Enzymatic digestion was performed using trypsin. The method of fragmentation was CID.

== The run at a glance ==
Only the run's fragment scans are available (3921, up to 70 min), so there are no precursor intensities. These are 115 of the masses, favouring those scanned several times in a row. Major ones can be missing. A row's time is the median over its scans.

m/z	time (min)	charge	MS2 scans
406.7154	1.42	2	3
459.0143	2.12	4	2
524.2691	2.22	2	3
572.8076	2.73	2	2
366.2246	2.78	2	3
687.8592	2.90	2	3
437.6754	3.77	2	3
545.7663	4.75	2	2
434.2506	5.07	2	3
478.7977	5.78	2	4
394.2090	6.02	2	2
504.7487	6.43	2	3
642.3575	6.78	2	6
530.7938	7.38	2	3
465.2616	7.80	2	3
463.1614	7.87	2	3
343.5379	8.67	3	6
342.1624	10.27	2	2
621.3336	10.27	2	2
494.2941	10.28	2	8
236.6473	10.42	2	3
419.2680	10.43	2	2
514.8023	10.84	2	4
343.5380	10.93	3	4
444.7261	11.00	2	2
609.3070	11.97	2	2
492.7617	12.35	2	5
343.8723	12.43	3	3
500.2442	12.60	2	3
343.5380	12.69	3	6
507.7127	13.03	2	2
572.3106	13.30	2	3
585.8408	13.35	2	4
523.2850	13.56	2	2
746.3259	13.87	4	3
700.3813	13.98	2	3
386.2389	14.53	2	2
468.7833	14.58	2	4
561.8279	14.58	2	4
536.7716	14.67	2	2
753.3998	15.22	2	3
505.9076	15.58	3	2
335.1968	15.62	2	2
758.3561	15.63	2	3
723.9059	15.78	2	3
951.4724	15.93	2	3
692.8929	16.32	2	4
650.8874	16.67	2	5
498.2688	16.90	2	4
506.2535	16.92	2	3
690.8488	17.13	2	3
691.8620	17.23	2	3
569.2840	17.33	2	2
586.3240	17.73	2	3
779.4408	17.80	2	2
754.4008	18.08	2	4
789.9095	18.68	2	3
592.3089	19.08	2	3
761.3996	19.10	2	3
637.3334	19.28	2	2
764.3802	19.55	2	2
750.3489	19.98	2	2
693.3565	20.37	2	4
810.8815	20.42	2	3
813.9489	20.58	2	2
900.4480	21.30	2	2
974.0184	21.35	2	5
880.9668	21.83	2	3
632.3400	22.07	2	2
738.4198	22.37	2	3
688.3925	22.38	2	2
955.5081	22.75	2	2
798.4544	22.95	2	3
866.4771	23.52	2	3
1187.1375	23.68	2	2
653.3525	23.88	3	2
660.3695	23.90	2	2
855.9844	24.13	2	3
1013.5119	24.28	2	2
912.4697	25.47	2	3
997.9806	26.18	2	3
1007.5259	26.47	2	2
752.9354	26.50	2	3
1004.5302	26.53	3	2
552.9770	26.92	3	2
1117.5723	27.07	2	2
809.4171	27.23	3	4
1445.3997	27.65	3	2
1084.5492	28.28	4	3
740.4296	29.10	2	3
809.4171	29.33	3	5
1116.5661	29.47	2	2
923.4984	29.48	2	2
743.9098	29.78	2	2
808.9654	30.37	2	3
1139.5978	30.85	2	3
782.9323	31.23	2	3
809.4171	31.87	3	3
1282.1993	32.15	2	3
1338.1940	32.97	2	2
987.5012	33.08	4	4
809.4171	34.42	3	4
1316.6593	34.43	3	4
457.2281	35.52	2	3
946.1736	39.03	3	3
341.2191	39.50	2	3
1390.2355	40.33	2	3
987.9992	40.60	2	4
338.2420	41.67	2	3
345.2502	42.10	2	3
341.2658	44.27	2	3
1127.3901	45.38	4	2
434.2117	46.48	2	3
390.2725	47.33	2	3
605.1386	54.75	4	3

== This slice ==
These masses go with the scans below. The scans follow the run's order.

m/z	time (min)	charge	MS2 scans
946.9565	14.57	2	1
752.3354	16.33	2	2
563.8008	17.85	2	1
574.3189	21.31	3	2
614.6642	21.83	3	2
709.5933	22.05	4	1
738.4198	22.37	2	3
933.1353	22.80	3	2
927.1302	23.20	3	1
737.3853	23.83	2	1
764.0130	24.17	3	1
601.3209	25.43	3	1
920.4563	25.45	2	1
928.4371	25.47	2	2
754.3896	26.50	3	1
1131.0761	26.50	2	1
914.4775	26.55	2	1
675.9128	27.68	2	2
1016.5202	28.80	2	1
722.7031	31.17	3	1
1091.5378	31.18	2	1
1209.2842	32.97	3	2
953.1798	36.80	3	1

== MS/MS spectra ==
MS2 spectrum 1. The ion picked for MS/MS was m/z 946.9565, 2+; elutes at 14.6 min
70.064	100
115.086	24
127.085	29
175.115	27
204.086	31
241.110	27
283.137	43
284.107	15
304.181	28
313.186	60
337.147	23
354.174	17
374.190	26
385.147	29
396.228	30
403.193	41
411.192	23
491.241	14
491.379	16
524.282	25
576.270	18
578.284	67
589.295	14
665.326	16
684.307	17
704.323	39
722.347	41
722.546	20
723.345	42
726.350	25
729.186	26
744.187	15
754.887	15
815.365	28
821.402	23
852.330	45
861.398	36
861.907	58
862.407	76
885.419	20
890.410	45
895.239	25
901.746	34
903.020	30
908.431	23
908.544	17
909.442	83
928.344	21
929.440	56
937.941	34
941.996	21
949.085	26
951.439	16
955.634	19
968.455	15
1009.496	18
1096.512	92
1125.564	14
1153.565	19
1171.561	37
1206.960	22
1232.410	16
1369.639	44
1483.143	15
Interpreted peaks: 175.115 [y1 +R], 578.284 [y5], 665.326 [y6 +S], 722.347 [y7 +G], 821.402 [y8 +V], 908.431 [y9 +S], 1009.496 [y10 +T], 1096.512 [y11 +S], 1369.639 [y13 +C[Carbamidomethyl]I], 861.907 [y16 2+ +PQQ], 890.410 [y17 2+ +G], 396.228 [b4], 524.282 [b5 +Q], 684.307 [b6 +C[Carbamidomethyl]], 1171.561 [b11], 704.323 [y7-H2O], 968.455 [b9-NH3], 1153.565 [b11-H2O], 937.941 [p-H2O 2+], 283.137 [int(GPQ)], 354.174 [int(PQQ)], 411.192 [int(GPQQ)], 70.064 [immonium P], 862.407 [y16 2+ 13C]
Possible peptides:
1. IGPQQC[Carbamidomethyl]ISTSVGSSTSQR (prob. 0.99)

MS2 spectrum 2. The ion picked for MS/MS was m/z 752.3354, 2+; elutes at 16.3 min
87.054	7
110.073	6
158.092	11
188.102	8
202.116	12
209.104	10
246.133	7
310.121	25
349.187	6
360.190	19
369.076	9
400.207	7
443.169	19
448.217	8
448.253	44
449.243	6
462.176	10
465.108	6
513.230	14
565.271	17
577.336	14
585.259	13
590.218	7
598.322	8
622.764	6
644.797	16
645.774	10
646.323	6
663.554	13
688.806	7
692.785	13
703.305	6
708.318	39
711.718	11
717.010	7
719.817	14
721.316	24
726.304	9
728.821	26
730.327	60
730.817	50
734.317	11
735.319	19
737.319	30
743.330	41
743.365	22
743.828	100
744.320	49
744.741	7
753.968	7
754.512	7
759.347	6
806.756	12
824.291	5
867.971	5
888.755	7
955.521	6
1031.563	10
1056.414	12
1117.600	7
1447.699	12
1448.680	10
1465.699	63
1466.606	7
Interpreted peaks: nothing assigned
Possible peptides: no reliable match

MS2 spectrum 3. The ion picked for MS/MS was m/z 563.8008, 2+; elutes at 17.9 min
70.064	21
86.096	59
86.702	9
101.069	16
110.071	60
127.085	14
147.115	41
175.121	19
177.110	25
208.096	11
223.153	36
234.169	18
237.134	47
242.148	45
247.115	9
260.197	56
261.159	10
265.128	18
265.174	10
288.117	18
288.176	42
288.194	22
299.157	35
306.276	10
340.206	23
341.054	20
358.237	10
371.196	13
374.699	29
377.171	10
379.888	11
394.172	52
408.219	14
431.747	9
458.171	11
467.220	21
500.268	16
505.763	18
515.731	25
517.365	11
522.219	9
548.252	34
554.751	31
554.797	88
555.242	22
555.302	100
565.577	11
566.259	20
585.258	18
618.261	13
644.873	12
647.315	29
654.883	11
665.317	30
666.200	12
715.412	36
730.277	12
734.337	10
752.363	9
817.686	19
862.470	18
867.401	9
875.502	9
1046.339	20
Interpreted peaks: 147.115 [y1 +K], 260.197 [y2 +L], 862.470 [y8], 431.747 [y8 2+], 500.268 [y9 2+ +H], 265.128 [b2 +[Formyl]-VH], 394.172 [b3 +E], 566.259 [b5 +TA], 665.317 [b6 +V], 867.401 [b8 +MA], 715.412 [y7-H2O], 247.115 [b2-H2O], 548.252 [b5-H2O], 647.315 [b6-H2O], 237.134 [a2], 554.797 [p-H2O 2+], 86.096 [immonium L/I], 110.071 [immonium H], 555.302 [p-H2O 2+ 13C]
Possible peptides:
1. [Formyl]-VHETAVMALK (prob. 0.90)

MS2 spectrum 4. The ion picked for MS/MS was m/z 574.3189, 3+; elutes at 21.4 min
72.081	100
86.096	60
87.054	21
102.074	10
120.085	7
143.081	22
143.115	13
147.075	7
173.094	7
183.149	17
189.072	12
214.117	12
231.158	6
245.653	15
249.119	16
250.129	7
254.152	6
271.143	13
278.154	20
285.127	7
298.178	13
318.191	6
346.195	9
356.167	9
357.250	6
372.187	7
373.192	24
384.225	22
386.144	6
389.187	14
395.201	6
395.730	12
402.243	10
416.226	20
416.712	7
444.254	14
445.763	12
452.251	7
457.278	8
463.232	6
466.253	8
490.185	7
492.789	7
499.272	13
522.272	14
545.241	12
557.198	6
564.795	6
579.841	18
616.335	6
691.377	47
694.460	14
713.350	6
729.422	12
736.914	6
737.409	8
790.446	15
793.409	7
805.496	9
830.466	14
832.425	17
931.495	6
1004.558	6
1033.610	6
Interpreted peaks: 278.154 [y2 +MK], 691.377 [y6], 346.195 [y6 2+], 790.446 [y7 +V], 395.730 [y7 2+], 522.272 [b5], 832.425 [b8 +PVN], 416.712 [b8 2+], 931.495 [b9 +V], 466.253 [b9 2+], 389.187 [y3-NH3], 373.192 [int(IQM)], 384.225 [int(NVVA)], 72.081 [immonium V], 86.096 [immonium L/I], 87.054 [immonium N]
Possible peptides:
1. VN[Deamidated]AHVPVNVVATIQMK (prob. 0.25)
2. VNAHVPVN[Deamidated]VVATIQMK (prob. 0.10)
3. something unlisted (prob. 0.65)

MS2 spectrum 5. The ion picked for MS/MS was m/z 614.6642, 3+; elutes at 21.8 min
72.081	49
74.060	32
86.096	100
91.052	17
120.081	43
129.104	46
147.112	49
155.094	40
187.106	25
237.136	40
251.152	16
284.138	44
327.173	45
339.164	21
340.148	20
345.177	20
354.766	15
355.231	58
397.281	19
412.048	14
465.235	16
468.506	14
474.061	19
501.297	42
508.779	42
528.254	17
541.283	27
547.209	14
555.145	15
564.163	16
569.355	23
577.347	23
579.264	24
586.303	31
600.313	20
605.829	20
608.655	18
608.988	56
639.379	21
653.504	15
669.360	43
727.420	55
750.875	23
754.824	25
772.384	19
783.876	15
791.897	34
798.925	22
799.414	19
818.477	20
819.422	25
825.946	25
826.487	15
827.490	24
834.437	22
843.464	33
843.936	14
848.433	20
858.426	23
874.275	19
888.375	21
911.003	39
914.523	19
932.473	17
Interpreted peaks: nothing assigned
Possible peptides: unassigned

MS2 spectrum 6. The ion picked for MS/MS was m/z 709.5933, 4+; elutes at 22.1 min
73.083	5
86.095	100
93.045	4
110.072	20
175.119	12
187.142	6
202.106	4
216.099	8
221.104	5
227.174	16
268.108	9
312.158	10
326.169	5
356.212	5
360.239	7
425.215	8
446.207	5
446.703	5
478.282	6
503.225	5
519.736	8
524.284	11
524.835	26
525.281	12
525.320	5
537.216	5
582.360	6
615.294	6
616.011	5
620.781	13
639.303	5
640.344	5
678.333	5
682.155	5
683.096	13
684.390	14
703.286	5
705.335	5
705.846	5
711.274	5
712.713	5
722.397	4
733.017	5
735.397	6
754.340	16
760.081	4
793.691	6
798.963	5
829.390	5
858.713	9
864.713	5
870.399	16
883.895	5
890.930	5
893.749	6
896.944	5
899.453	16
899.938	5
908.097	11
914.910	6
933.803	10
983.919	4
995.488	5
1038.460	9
Interpreted peaks: nothing assigned
Possible peptides: unknown

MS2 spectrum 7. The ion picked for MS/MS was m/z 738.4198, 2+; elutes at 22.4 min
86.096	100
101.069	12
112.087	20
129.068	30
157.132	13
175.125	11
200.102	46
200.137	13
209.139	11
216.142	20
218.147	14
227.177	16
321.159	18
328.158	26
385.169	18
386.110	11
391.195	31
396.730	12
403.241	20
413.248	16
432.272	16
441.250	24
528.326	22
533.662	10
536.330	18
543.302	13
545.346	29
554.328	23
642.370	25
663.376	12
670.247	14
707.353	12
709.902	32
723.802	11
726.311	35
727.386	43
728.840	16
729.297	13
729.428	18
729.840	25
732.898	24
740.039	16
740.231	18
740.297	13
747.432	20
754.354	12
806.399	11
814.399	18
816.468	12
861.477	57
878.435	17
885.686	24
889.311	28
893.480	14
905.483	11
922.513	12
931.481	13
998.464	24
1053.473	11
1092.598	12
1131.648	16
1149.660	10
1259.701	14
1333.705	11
Interpreted peaks: 432.272 [y3 +TRR], 545.346 [y4 +I], 922.513 [y7 +VYD], 709.902 [y13 2+], 129.068 [b2 +GA], 200.102 [b3 +A], 328.158 [b5 +GA], 441.250 [b6 +L], 554.328 [b7 +L], 816.468 [b9 +VY], 931.481 [b10 +D], 528.326 [y4-NH3], 642.370 [y5-H2O], 905.483 [y7-NH3], 1131.648 [y9-NH3], 1259.701 [y11-NH3], 101.069 [a2], 413.248 [a6], 729.428 [p-H2O 2+], 86.096 [immonium L/I], 112.087 [immonium R-NH3]
Possible peptides:
1. GAAGALLVYDITRR (prob. 0.99)

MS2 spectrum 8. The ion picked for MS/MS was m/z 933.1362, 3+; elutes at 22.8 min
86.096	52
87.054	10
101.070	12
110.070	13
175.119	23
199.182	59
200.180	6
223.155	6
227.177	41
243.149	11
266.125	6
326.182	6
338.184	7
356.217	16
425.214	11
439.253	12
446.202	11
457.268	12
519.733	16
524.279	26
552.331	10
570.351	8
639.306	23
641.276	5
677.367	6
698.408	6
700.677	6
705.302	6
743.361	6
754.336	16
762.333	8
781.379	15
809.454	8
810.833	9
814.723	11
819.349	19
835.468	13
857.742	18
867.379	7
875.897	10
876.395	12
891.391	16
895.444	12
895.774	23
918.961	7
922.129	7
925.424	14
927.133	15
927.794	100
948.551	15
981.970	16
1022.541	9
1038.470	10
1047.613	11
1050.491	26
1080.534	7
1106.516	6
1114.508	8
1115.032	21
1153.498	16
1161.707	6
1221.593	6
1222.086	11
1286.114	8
Interpreted peaks: 175.119 [y1 +R], 338.184 [y2 +Y], 425.214 [y3 +S], 524.279 [y4 +V], 639.306 [y5 +D], 754.336 [y6 +D], 891.391 [y7 +H], 446.202 [y7 2+], 1038.470 [y8 +F], 519.733 [y8 2+], 1153.498 [y9 +D], 641.276 [y10 2+ +Q], 705.302 [y11 2+ +Q], 762.333 [y12 2+ +N], 819.349 [y13 2+ +N], 875.897 [y14 2+ +L], 925.424 [y15 2+ +V], 981.970 [y16 2+ +I], 1050.491 [y17 2+ +H], 1114.508 [y18 2+ +Q], 1221.593 [y20 2+ +TL], 1286.114 [y21 2+ +E], 857.742 [y21 3+], 895.444 [y22 3+ +I], 227.177 [b2 +II], 356.217 [b3 +E], 457.268 [b4 +T], 570.351 [b5 +L], 698.408 [b6 +Q], 835.468 [b7 +H], 948.551 [b8 +I], 1047.613 [b9 +V], 1022.541 [b17 2+], 810.833 [y13-NH3 2+], 867.379 [y14-NH3 2+], 439.253 [b4-H2O], 552.331 [b5-H2O], 1222.086 [b21-NH3 2+], 199.182 [a2], 927.133 [p-H2O 3+], 266.125 [int(QH)], 86.096 [immonium L/I], 87.054 [immonium N], 101.070 [immonium Q], 110.070 [immonium H], 876.395 [y14 2+ 13C], 895.774 [y22 3+ 13C]
Possible peptides:
1. IIETLQHIVLNNQQDFHDDVSYR (prob. 0.99)

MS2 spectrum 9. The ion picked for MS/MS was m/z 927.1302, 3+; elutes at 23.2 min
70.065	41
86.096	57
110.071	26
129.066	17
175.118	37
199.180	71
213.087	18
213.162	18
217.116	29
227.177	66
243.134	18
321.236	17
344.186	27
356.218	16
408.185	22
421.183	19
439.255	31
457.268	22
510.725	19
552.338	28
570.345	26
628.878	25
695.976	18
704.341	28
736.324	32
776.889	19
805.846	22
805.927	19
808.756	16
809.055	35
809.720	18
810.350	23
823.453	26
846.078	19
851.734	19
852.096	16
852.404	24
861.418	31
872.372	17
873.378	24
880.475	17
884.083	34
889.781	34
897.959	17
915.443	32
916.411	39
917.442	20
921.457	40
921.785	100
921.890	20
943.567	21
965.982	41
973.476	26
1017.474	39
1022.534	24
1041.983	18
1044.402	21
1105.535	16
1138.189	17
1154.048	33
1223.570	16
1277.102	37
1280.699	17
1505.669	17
Interpreted peaks: 175.118 [y1 +R], 736.324 [y6], 873.378 [y7 +H], 510.725 [y8 2+ +F], 1505.669 [y12], 810.350 [y13 2+ +N], 916.411 [y15 2+ +VL], 1105.535 [y18 2+ +QHI], 1277.102 [y21 2+ +ETL], 227.177 [b2 +II], 356.218 [b3 +E], 457.268 [b4 +T], 570.345 [b5 +L], 880.475 [b15 2+], 1022.534 [b17 2+ +FH], 408.185 [y3-NH3], 439.255 [b4-H2O], 552.338 [b5-H2O], 628.878 [b11-H2O 2+], 199.180 [a2], 921.457 [p-NH3 3+], 243.134 [int(IE)], 86.096 [immonium L/I], 110.071 [immonium H], 921.785 [p-NH3 3+ 13C]
Possible peptides:
1. IIETLQHIVLNNQQDFHD[Dehydrated]DVSYR (prob. 0.40)
2. IIETLQHIVLNNQQDFHDD[Dehydrated]VSYR (prob. 0.40)
3. IIETLQHIVLNNQQDFHDDVS[Dehydrated]YR (prob. 0.10)

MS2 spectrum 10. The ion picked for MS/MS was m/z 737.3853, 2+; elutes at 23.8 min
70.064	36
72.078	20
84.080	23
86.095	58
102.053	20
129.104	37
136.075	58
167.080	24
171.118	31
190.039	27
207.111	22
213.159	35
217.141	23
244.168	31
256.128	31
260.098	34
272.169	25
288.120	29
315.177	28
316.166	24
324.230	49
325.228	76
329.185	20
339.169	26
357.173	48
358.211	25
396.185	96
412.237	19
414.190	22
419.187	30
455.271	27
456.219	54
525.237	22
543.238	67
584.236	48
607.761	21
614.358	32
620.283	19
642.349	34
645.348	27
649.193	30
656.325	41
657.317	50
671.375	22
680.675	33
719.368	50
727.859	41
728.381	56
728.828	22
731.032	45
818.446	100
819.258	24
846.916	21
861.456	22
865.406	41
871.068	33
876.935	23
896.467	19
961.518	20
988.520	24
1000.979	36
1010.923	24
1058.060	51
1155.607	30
Interpreted peaks: 272.169 [y2 +PR], 671.375 [y6], 818.446 [y7 +F], 645.348 [y12 2+], 256.128 [b3 +[Formyl]-VGA], 357.173 [b4 +T], 414.190 [b5 +G], 543.238 [b6 +E], 656.325 [b7 +I], 456.219 [y4-NH3], 167.080 [b2-H2O], 339.169 [b4-H2O], 396.185 [b5-H2O], 525.237 [b6-H2O], 728.381 [p-H2O 2+], 70.064 [immonium P], 72.078 [immonium V], 86.095 [immonium L/I], 102.053 [immonium E]
Possible peptides:
1. [Formyl]-VGATGEIFVVNSPR (prob. 0.90)

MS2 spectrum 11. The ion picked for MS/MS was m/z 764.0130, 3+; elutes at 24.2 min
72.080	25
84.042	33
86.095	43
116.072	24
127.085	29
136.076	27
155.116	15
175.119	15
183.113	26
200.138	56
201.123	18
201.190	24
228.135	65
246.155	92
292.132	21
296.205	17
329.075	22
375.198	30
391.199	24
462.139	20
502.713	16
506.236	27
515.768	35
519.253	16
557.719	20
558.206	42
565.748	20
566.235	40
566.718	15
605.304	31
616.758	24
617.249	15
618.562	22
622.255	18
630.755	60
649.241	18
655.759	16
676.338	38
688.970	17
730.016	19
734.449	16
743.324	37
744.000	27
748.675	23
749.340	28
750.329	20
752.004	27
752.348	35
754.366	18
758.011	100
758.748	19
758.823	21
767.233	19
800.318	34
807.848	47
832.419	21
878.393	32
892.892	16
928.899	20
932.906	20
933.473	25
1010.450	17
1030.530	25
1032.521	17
Interpreted peaks: nothing assigned
Possible peptides: unassigned

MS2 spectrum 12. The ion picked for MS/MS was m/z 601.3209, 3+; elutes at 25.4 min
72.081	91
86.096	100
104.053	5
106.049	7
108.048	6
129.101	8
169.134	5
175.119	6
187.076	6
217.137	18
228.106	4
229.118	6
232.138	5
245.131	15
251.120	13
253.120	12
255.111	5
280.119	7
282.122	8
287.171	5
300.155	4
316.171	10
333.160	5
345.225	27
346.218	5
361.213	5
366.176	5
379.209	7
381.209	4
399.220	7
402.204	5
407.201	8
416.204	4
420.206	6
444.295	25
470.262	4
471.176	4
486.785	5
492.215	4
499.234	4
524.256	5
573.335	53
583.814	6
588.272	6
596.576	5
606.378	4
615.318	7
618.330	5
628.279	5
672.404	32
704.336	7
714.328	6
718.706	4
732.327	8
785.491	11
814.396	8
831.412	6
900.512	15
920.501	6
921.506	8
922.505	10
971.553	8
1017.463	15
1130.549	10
Interpreted peaks: 175.119 [y1 +R], 345.225 [y3 +GI], 444.295 [y4 +V], 573.335 [y5 +E], 287.171 [y5 2+], 672.404 [y6 +V], 785.491 [y7 +L], 900.512 [y8 +D], 971.553 [y9 +A], 245.131 [b2 +LM], 316.171 [b3 +A], 588.272 [b6 +NSA], 732.327 [b8 +GS], 831.412 [b9 +V], 1017.463 [b11 +AD], 1130.549 [b12 +L], 499.234 [b5-H2O], 628.279 [b7-NH3], 714.328 [b8-H2O], 217.137 [a2], 704.336 [a8], 229.118 [int(DL)], 300.155 [int(ADL)], 72.081 [immonium V], 86.096 [immonium L/I], 104.053 [immonium M]
Possible peptides:
1. LMANSAGSVADLVEVGIR (prob. 0.99)

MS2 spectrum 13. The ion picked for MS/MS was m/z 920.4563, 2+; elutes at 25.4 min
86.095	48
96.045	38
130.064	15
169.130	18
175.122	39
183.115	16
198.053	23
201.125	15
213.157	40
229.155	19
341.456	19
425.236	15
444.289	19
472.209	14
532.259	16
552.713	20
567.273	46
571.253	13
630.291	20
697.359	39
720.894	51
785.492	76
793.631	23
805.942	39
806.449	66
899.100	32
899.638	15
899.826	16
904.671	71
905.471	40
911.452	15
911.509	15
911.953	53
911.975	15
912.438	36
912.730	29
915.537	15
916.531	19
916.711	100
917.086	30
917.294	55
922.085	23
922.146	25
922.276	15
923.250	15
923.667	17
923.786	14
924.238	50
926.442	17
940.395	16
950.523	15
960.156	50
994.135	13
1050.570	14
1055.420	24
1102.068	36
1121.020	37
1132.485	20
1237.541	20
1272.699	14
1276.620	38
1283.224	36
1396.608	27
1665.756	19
Interpreted peaks: nothing assigned
Possible peptides: no reliable match

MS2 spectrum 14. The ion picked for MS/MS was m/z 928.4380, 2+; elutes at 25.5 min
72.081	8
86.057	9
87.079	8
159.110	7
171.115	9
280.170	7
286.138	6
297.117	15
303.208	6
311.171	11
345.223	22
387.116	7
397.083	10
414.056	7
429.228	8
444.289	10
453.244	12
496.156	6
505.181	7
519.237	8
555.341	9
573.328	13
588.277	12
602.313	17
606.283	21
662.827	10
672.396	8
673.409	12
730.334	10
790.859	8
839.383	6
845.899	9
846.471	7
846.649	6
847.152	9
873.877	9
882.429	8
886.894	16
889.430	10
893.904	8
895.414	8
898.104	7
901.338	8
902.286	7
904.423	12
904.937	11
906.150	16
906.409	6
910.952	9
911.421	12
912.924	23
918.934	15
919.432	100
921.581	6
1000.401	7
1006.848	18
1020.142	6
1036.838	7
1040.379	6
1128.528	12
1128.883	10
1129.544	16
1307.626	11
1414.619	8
Interpreted peaks: 345.223 [y3 +GIR], 444.289 [y4 +V], 573.328 [y5 +E], 672.396 [y6 +V], 919.432 [p-H2O 2+], 286.138 [int(EVG)], 72.081 [immonium V]
Possible peptides:
1. LM[Oxidation]ANSAGSVADLVEVGIR plus a calcium ion in place of two protons (+37.947 Da), site not determined (prob. 0.35)
2. something unlisted (prob. 0.65)

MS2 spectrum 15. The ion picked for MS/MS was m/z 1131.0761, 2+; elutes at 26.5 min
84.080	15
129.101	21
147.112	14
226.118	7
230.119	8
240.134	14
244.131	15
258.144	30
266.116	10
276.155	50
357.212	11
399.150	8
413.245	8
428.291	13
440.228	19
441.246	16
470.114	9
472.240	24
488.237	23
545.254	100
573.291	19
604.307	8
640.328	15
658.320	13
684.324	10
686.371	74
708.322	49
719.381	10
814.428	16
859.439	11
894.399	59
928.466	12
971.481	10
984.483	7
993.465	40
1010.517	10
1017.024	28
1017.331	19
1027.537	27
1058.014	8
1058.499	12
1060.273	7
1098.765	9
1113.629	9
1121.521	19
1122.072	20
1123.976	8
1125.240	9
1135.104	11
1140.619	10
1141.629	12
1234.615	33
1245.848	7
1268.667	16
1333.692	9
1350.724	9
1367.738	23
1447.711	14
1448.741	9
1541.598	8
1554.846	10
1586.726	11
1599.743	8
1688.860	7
Interpreted peaks: 147.112 [y1 +K], 276.155 [y2 +E], 488.237 [y4 +PD], 545.254 [y5 +G], 708.322 [y6 +Y], 894.399 [y7 +W], 993.465 [y8 +V], 1121.521 [y9 +Q], 1234.615 [y10 +L], 1333.692 [y11 +V], 1447.711 [y12 +N], 1688.860 [y14 +LQ], 1017.024 [y17 2+ +KDT], 357.212 [b3 +LDK], 472.240 [b4 +D], 573.291 [b5 +T], 686.371 [b6 +L], 814.428 [b7 +Q], 928.466 [b8 +N], 1027.537 [b9 +V], 1140.619 [b10 +L], 1268.667 [b11 +Q], 1367.738 [b12 +V], 1058.014 [b18 2+], 129.101 [y1-H2O], 258.144 [y2-H2O], 1010.517 [b9-NH3], 1350.724 [b12-NH3], 984.483 [b17-H2O 2+], 1122.072 [p-H2O 2+], 244.131 [int(DK)], 399.150 [int(GPDE)], 84.080 [immonium K-NH3], 1141.629 [b10 13C]
Possible peptides:
1. LDKDTLQNVLQVWYGPDEK (prob. 0.99)

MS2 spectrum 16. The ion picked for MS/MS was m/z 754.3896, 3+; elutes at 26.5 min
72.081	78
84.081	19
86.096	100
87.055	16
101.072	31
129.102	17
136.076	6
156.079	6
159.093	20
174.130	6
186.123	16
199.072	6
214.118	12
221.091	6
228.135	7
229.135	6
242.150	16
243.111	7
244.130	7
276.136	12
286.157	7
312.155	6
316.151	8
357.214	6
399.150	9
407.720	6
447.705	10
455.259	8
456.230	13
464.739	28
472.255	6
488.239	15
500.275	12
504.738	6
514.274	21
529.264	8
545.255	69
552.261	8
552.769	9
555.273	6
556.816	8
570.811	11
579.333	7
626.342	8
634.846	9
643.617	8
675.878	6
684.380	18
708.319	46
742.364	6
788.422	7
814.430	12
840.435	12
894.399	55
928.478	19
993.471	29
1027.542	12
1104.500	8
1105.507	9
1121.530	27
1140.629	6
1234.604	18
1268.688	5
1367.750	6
The same neutral mass as scan 15, in a different charge state and at about the same time. The peaks in common include scan 15's b12, y4, y5, y6, y7, y8, y9 and y10.
Interpreted peaks: 488.239 [y4], 545.255 [y5 +G], 708.319 [y6 +Y], 894.399 [y7 +W], 447.705 [y7 2+], 993.471 [y8 +V], 1121.530 [y9 +Q], 1234.604 [y10 +L], 357.214 [b3 +LDK], 814.430 [b7], 407.720 [b7 2+], 928.478 [b8 +N], 464.739 [b8 2+], 1027.542 [b9 +V], 514.274 [b9 2+], 1140.629 [b10 +L], 570.811 [b10 2+], 1268.688 [b11 +Q], 634.846 [b11 2+], 1367.750 [b12 +V], 684.380 [b12 2+], 129.102 [y1-H2O], 1104.500 [y9-NH3], 552.261 [y9-H2O 2+], 555.273 [b5-H2O], 456.230 [b8-NH3 2+], 626.342 [b11-NH3 2+], 675.878 [b12-NH3 2+], 186.123 [int(NV-CO)], 214.118 [int(NV)], 221.091 [int(YG)], 228.135 [int(QV)], 242.150 [int(LQ)], 243.111 [int(QN)], 244.130 [int(DK)], 286.157 [int(VW)], 399.150 [int(GPDE)], 455.259 [int(LQNV)], 72.081 [immonium V], 84.081 [immonium K-NH3], 86.096 [immonium L/I], 87.055 [immonium N], 101.072 [immonium Q], 136.076 [immonium Y], 159.093 [immonium W], 1105.507 [y9-NH3 13C]
Possible peptides:
1. LDKDTLQNVLQVWYGPDEK (prob. 0.99)

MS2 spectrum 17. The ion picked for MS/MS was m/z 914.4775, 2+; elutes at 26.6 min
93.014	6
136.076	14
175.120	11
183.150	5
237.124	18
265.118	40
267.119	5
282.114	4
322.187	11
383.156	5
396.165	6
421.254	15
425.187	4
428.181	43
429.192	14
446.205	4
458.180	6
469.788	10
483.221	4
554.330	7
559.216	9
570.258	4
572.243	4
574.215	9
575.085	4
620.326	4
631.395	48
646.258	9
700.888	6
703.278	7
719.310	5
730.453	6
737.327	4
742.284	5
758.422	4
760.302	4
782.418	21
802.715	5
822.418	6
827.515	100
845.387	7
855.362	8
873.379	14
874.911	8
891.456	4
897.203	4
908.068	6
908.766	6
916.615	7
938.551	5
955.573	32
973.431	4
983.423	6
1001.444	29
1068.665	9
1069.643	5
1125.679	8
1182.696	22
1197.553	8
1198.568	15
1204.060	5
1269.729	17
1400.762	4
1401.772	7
Interpreted peaks: 175.120 [y1 +R], 322.187 [y2 +F], 421.254 [y3 +V], 631.395 [y5 +PI], 730.453 [y6 +V], 827.515 [y7 +P], 955.573 [y8 +Q], 1068.665 [y9 +L], 1125.679 [y10 +G], 1182.696 [y11 +G], 1269.729 [y12 +S], 1400.762 [y13 +M], 700.888 [y13 2+], 782.418 [y14 2+ +Y], 265.118 [b2 +TY], 428.181 [b3 +Y], 559.216 [b4 +M], 646.258 [b5 +S], 703.278 [b6 +G], 760.302 [b7 +G], 873.379 [b8 +L], 1001.444 [b9 +Q], 1197.553 [b11 +PV], 938.551 [y8-NH3], 742.284 [b7-H2O], 855.362 [b8-H2O], 983.423 [b9-H2O], 237.124 [a2], 845.387 [a8], 136.076 [immonium Y]
Possible peptides:
1. TYYMSGGLQPVPIVFR (prob. 0.99)

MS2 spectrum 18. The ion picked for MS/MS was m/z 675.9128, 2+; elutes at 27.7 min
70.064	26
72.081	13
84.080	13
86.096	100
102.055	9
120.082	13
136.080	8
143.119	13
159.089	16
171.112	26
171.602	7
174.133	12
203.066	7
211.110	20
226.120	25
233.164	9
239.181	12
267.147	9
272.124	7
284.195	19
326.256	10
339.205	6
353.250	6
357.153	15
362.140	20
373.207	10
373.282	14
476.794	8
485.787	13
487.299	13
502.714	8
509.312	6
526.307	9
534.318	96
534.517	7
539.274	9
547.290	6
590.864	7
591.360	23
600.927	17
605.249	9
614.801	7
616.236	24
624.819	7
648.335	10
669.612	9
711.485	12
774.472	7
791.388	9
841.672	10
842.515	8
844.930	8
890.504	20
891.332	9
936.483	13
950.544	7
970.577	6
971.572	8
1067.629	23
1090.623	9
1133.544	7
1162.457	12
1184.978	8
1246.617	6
Interpreted peaks: 373.282 [y3 +LIK], 711.485 [y6 +PLQ], 842.515 [y7 +M], 970.577 [y8 +Q], 485.787 [y8 2+], 1067.629 [y9 +P], 534.318 [y9 2+], 590.864 [y10 2+ +L], 171.112 [b2 +AV], 284.195 [b3 +L], 509.312 [b5 +PQ], 143.119 [a2], 226.120 [int(PQ)], 339.205 [int(LPQ)], 70.064 [immonium P], 72.081 [immonium V], 84.080 [immonium K-NH3], 86.096 [immonium L/I]
Possible peptides:
1. AVLPQMPLQLIK (prob. 0.99)

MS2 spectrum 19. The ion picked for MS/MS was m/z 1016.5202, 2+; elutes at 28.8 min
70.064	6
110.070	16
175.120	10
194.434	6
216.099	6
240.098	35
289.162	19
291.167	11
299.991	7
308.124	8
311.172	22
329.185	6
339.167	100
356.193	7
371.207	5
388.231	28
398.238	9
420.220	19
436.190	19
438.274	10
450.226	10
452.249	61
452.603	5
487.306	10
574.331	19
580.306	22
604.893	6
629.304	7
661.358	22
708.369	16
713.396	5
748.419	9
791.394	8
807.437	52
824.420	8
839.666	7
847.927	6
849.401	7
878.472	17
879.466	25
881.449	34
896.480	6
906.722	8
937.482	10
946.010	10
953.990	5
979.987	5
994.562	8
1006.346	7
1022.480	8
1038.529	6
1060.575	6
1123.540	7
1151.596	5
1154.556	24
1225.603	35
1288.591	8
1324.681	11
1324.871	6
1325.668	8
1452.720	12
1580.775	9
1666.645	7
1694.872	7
Interpreted peaks: 175.120 [y1 +R], 289.162 [y2 +N], 388.231 [y3 +V], 487.306 [y4 +V], 574.331 [y5 +S], 661.358 [y6 +S], 824.420 [y7 +Y], 881.449 [y8 +G], 1154.556 [y10 +C[Carbamidomethyl]L], 1225.603 [y11 +A], 1324.681 [y12 +V], 1452.720 [y13 +Q], 1580.775 [y14 +Q], 240.098 [b2 +[Formyl]-NP], 339.167 [b3 +V], 452.249 [b4 +L], 580.306 [b5 +Q], 708.369 [b6 +Q], 807.437 [b7 +V], 878.472 [b8 +A], 1151.596 [b10 +C[Carbamidomethyl]L], 371.207 [y3-NH3], 311.172 [a3], 308.124 [int(GYS)], 356.193 [int(QQV)], 438.274 [int(PVLQ)], 70.064 [immonium P]
Possible peptides:
1. [Formyl]-NPVLQQVAC[Carbamidomethyl]LGYSSVVNR (prob. 0.90)

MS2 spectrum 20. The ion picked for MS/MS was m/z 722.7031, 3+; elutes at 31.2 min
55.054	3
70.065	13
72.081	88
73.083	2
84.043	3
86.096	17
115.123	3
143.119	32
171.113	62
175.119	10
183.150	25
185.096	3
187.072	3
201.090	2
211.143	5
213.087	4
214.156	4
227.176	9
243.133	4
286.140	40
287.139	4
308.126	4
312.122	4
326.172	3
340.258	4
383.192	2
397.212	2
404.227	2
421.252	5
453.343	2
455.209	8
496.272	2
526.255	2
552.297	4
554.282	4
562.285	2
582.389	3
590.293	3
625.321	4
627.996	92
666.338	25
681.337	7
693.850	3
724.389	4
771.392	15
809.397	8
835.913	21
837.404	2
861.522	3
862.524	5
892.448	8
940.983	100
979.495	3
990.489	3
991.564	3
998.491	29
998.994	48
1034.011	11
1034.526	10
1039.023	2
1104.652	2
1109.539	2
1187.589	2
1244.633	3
Interpreted peaks: nothing assigned
Possible peptides: no peptide assigned

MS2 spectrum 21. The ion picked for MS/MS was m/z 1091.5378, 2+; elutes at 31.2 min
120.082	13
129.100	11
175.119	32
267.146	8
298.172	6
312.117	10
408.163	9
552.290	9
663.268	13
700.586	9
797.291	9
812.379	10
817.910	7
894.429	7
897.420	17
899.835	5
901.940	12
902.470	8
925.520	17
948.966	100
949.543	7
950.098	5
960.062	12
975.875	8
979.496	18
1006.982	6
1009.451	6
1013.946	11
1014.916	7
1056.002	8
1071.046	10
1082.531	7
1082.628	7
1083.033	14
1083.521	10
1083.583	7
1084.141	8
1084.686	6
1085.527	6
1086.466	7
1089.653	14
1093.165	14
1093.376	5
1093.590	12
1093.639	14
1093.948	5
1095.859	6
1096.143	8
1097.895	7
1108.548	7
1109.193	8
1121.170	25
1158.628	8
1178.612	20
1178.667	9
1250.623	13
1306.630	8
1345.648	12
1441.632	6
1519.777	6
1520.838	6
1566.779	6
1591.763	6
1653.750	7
Interpreted peaks: 175.119 [y1 +R], 552.290 [y4 +MFV], 979.496 [y8], 1108.548 [y9 +E], 1250.623 [y11 +AA], 1519.777 [y14 +VGI], 663.268 [b6], 1082.531 [p-H2O 2+], 1083.033 [p-NH3 2+], 120.082 [immonium F]
Possible peptides:
1. VADPIEVGIAAEGLQEMFVR plus a potassium ion in place of a proton (+37.956 Da), site not determined (prob. 0.40)
2. something unlisted (prob. 0.60)

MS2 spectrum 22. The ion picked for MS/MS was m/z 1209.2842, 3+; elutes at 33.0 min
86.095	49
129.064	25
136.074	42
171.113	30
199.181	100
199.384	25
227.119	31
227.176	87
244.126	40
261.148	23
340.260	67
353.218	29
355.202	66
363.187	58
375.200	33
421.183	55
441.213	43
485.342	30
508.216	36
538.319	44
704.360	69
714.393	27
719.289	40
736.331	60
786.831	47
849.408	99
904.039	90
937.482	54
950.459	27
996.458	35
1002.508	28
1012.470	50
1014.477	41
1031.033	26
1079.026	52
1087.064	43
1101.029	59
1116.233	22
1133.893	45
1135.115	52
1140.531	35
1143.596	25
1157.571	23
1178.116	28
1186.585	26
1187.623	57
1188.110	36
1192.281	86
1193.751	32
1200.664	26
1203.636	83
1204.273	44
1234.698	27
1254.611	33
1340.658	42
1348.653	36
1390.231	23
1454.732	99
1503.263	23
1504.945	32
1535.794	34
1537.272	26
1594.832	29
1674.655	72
Interpreted peaks: 421.183 [y3 +C[Carbamidomethyl]NK], 508.216 [y4 +S], 736.331 [y6 +DL], 849.408 [y7 +L], 1012.470 [y8 +Y], 1140.531 [y9 +Q], 1340.658 [y11 +SL], 1348.653 [y23 2+], 1535.794 [y26 2+ +NFL], 1133.893 [y29 3+ +LSE], 227.176 [b2 +LI], 340.260 [b3 +L], 937.482 [b16 2+], 1087.064 [b19 2+ +EGL], 1143.596 [b20 2+ +L], 1503.263 [b26 2+], 244.126 [y2-NH3], 719.289 [y6-NH3], 538.319 [b5-H2O], 1178.116 [b21-H2O 2+], 1594.832 [b28-NH3 2+], 199.181 [a2], 375.200 [int(NFL)], 86.095 [immonium L/I], 136.074 [immonium Y]
Possible peptides:
1. LILSENFLSELHKDSFEGLLSLQYLDLSC[Carbamidomethyl]NK (prob. 0.90)

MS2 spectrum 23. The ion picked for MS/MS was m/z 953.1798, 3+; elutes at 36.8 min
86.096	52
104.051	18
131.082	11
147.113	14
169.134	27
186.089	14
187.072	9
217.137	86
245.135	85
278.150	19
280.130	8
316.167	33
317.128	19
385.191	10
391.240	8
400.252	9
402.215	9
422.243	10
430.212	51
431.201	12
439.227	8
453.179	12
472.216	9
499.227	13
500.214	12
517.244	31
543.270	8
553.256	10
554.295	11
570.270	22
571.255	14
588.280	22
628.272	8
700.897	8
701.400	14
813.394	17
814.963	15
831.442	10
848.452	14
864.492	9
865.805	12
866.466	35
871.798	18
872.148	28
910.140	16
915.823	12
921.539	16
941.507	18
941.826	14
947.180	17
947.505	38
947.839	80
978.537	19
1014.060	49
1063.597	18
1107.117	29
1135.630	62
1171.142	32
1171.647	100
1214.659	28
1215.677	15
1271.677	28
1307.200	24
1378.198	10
Compared with scan 12, this peptide measures about 1055.58 Da heavier. Shared peaks include scan 12's b2, b3 and b6. Moved by the same mass, divided by the ion's charge: that scan's y5 2+ to 814.963 (y15 2+ here).
Interpreted peaks: 147.113 [y1 +K], 278.150 [y2 +M], 391.240 [y3 +I], 700.897 [y13 2+], 814.963 [y15 2+ +EV], 864.492 [y16 2+ +V], 978.537 [y18 2+ +DL], 1014.060 [y19 2+ +A], 1063.597 [y20 2+ +V], 1107.117 [y21 2+ +S], 1135.630 [y22 2+ +G], 1171.142 [y23 2+ +A], 1214.659 [y24 2+ +S], 1271.677 [y25 2+ +N], 1307.200 [y26 2+ +A], 871.798 [y26 3+], 245.135 [b2 +LM], 316.167 [b3 +A], 430.212 [b4 +N], 517.244 [b5 +S], 588.280 [b6 +A], 499.227 [b5-H2O], 500.214 [b5-NH3], 570.270 [b6-H2O], 571.255 [b6-NH3], 628.272 [b7-NH3], 813.394 [b9-H2O], 217.137 [a2], 402.215 [a4], 947.180 [p-H2O 3+], 947.505 [p-NH3 3+], 186.089 [int(AN)], 187.072 [int(AD)], 317.128 [int(MAN)], 86.096 [immonium L/I], 104.051 [immonium M], 701.400 [y13 2+ 13C], 947.839 [p-NH3 3+ 13C]
Possible peptides:
1. LMANSAGSVADLVEVGIRVEGLADVIMK (prob. 0.99)

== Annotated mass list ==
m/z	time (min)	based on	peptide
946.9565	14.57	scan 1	IGPQQC[Carbamidomethyl]ISTSVGSSTSQR
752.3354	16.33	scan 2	unknown
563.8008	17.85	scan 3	[Formyl]-VHETAVMALK
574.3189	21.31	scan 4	VN[Deamidated]AHVPVNVVATIQMK (only a guess)
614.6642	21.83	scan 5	unknown
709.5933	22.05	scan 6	unknown
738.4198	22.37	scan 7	GAAGALLVYDITRR
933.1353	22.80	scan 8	IIETLQHIVLNNQQDFHDDVSYR
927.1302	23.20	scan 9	IIETLQHIVLNNQQDFHD[Dehydrated]DVSYR (site uncertain)
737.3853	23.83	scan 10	[Formyl]-VGATGEIFVVNSPR
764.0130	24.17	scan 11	unknown
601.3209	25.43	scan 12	LMANSAGSVADLVEVGIR
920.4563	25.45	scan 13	unknown
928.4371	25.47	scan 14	LM[Oxidation]ANSAGSVADLVEVGIR and a calcium ion in place of two protons (+37.947 Da), position not fixed by the fragments (only a guess)
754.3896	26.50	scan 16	LDKDTLQNVLQVWYGPDEK
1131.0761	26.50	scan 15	LDKDTLQNVLQVWYGPDEK
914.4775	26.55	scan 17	TYYMSGGLQPVPIVFR
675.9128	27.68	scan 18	AVLPQMPLQLIK
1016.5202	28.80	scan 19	[Formyl]-NPVLQQVAC[Carbamidomethyl]LGYSSVVNR
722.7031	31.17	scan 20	unknown
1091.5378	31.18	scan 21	VADPIEVGIAAEGLQEMFVR and a potassium ion in place of a proton (+37.956 Da), position not fixed by the fragments (only a guess)
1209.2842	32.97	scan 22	LILSENFLSELHKDSFEGLLSLQYLDLSC[Carbamidomethyl]NK
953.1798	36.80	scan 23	LMANSAGSVADLVEVGIRVEGLADVIMK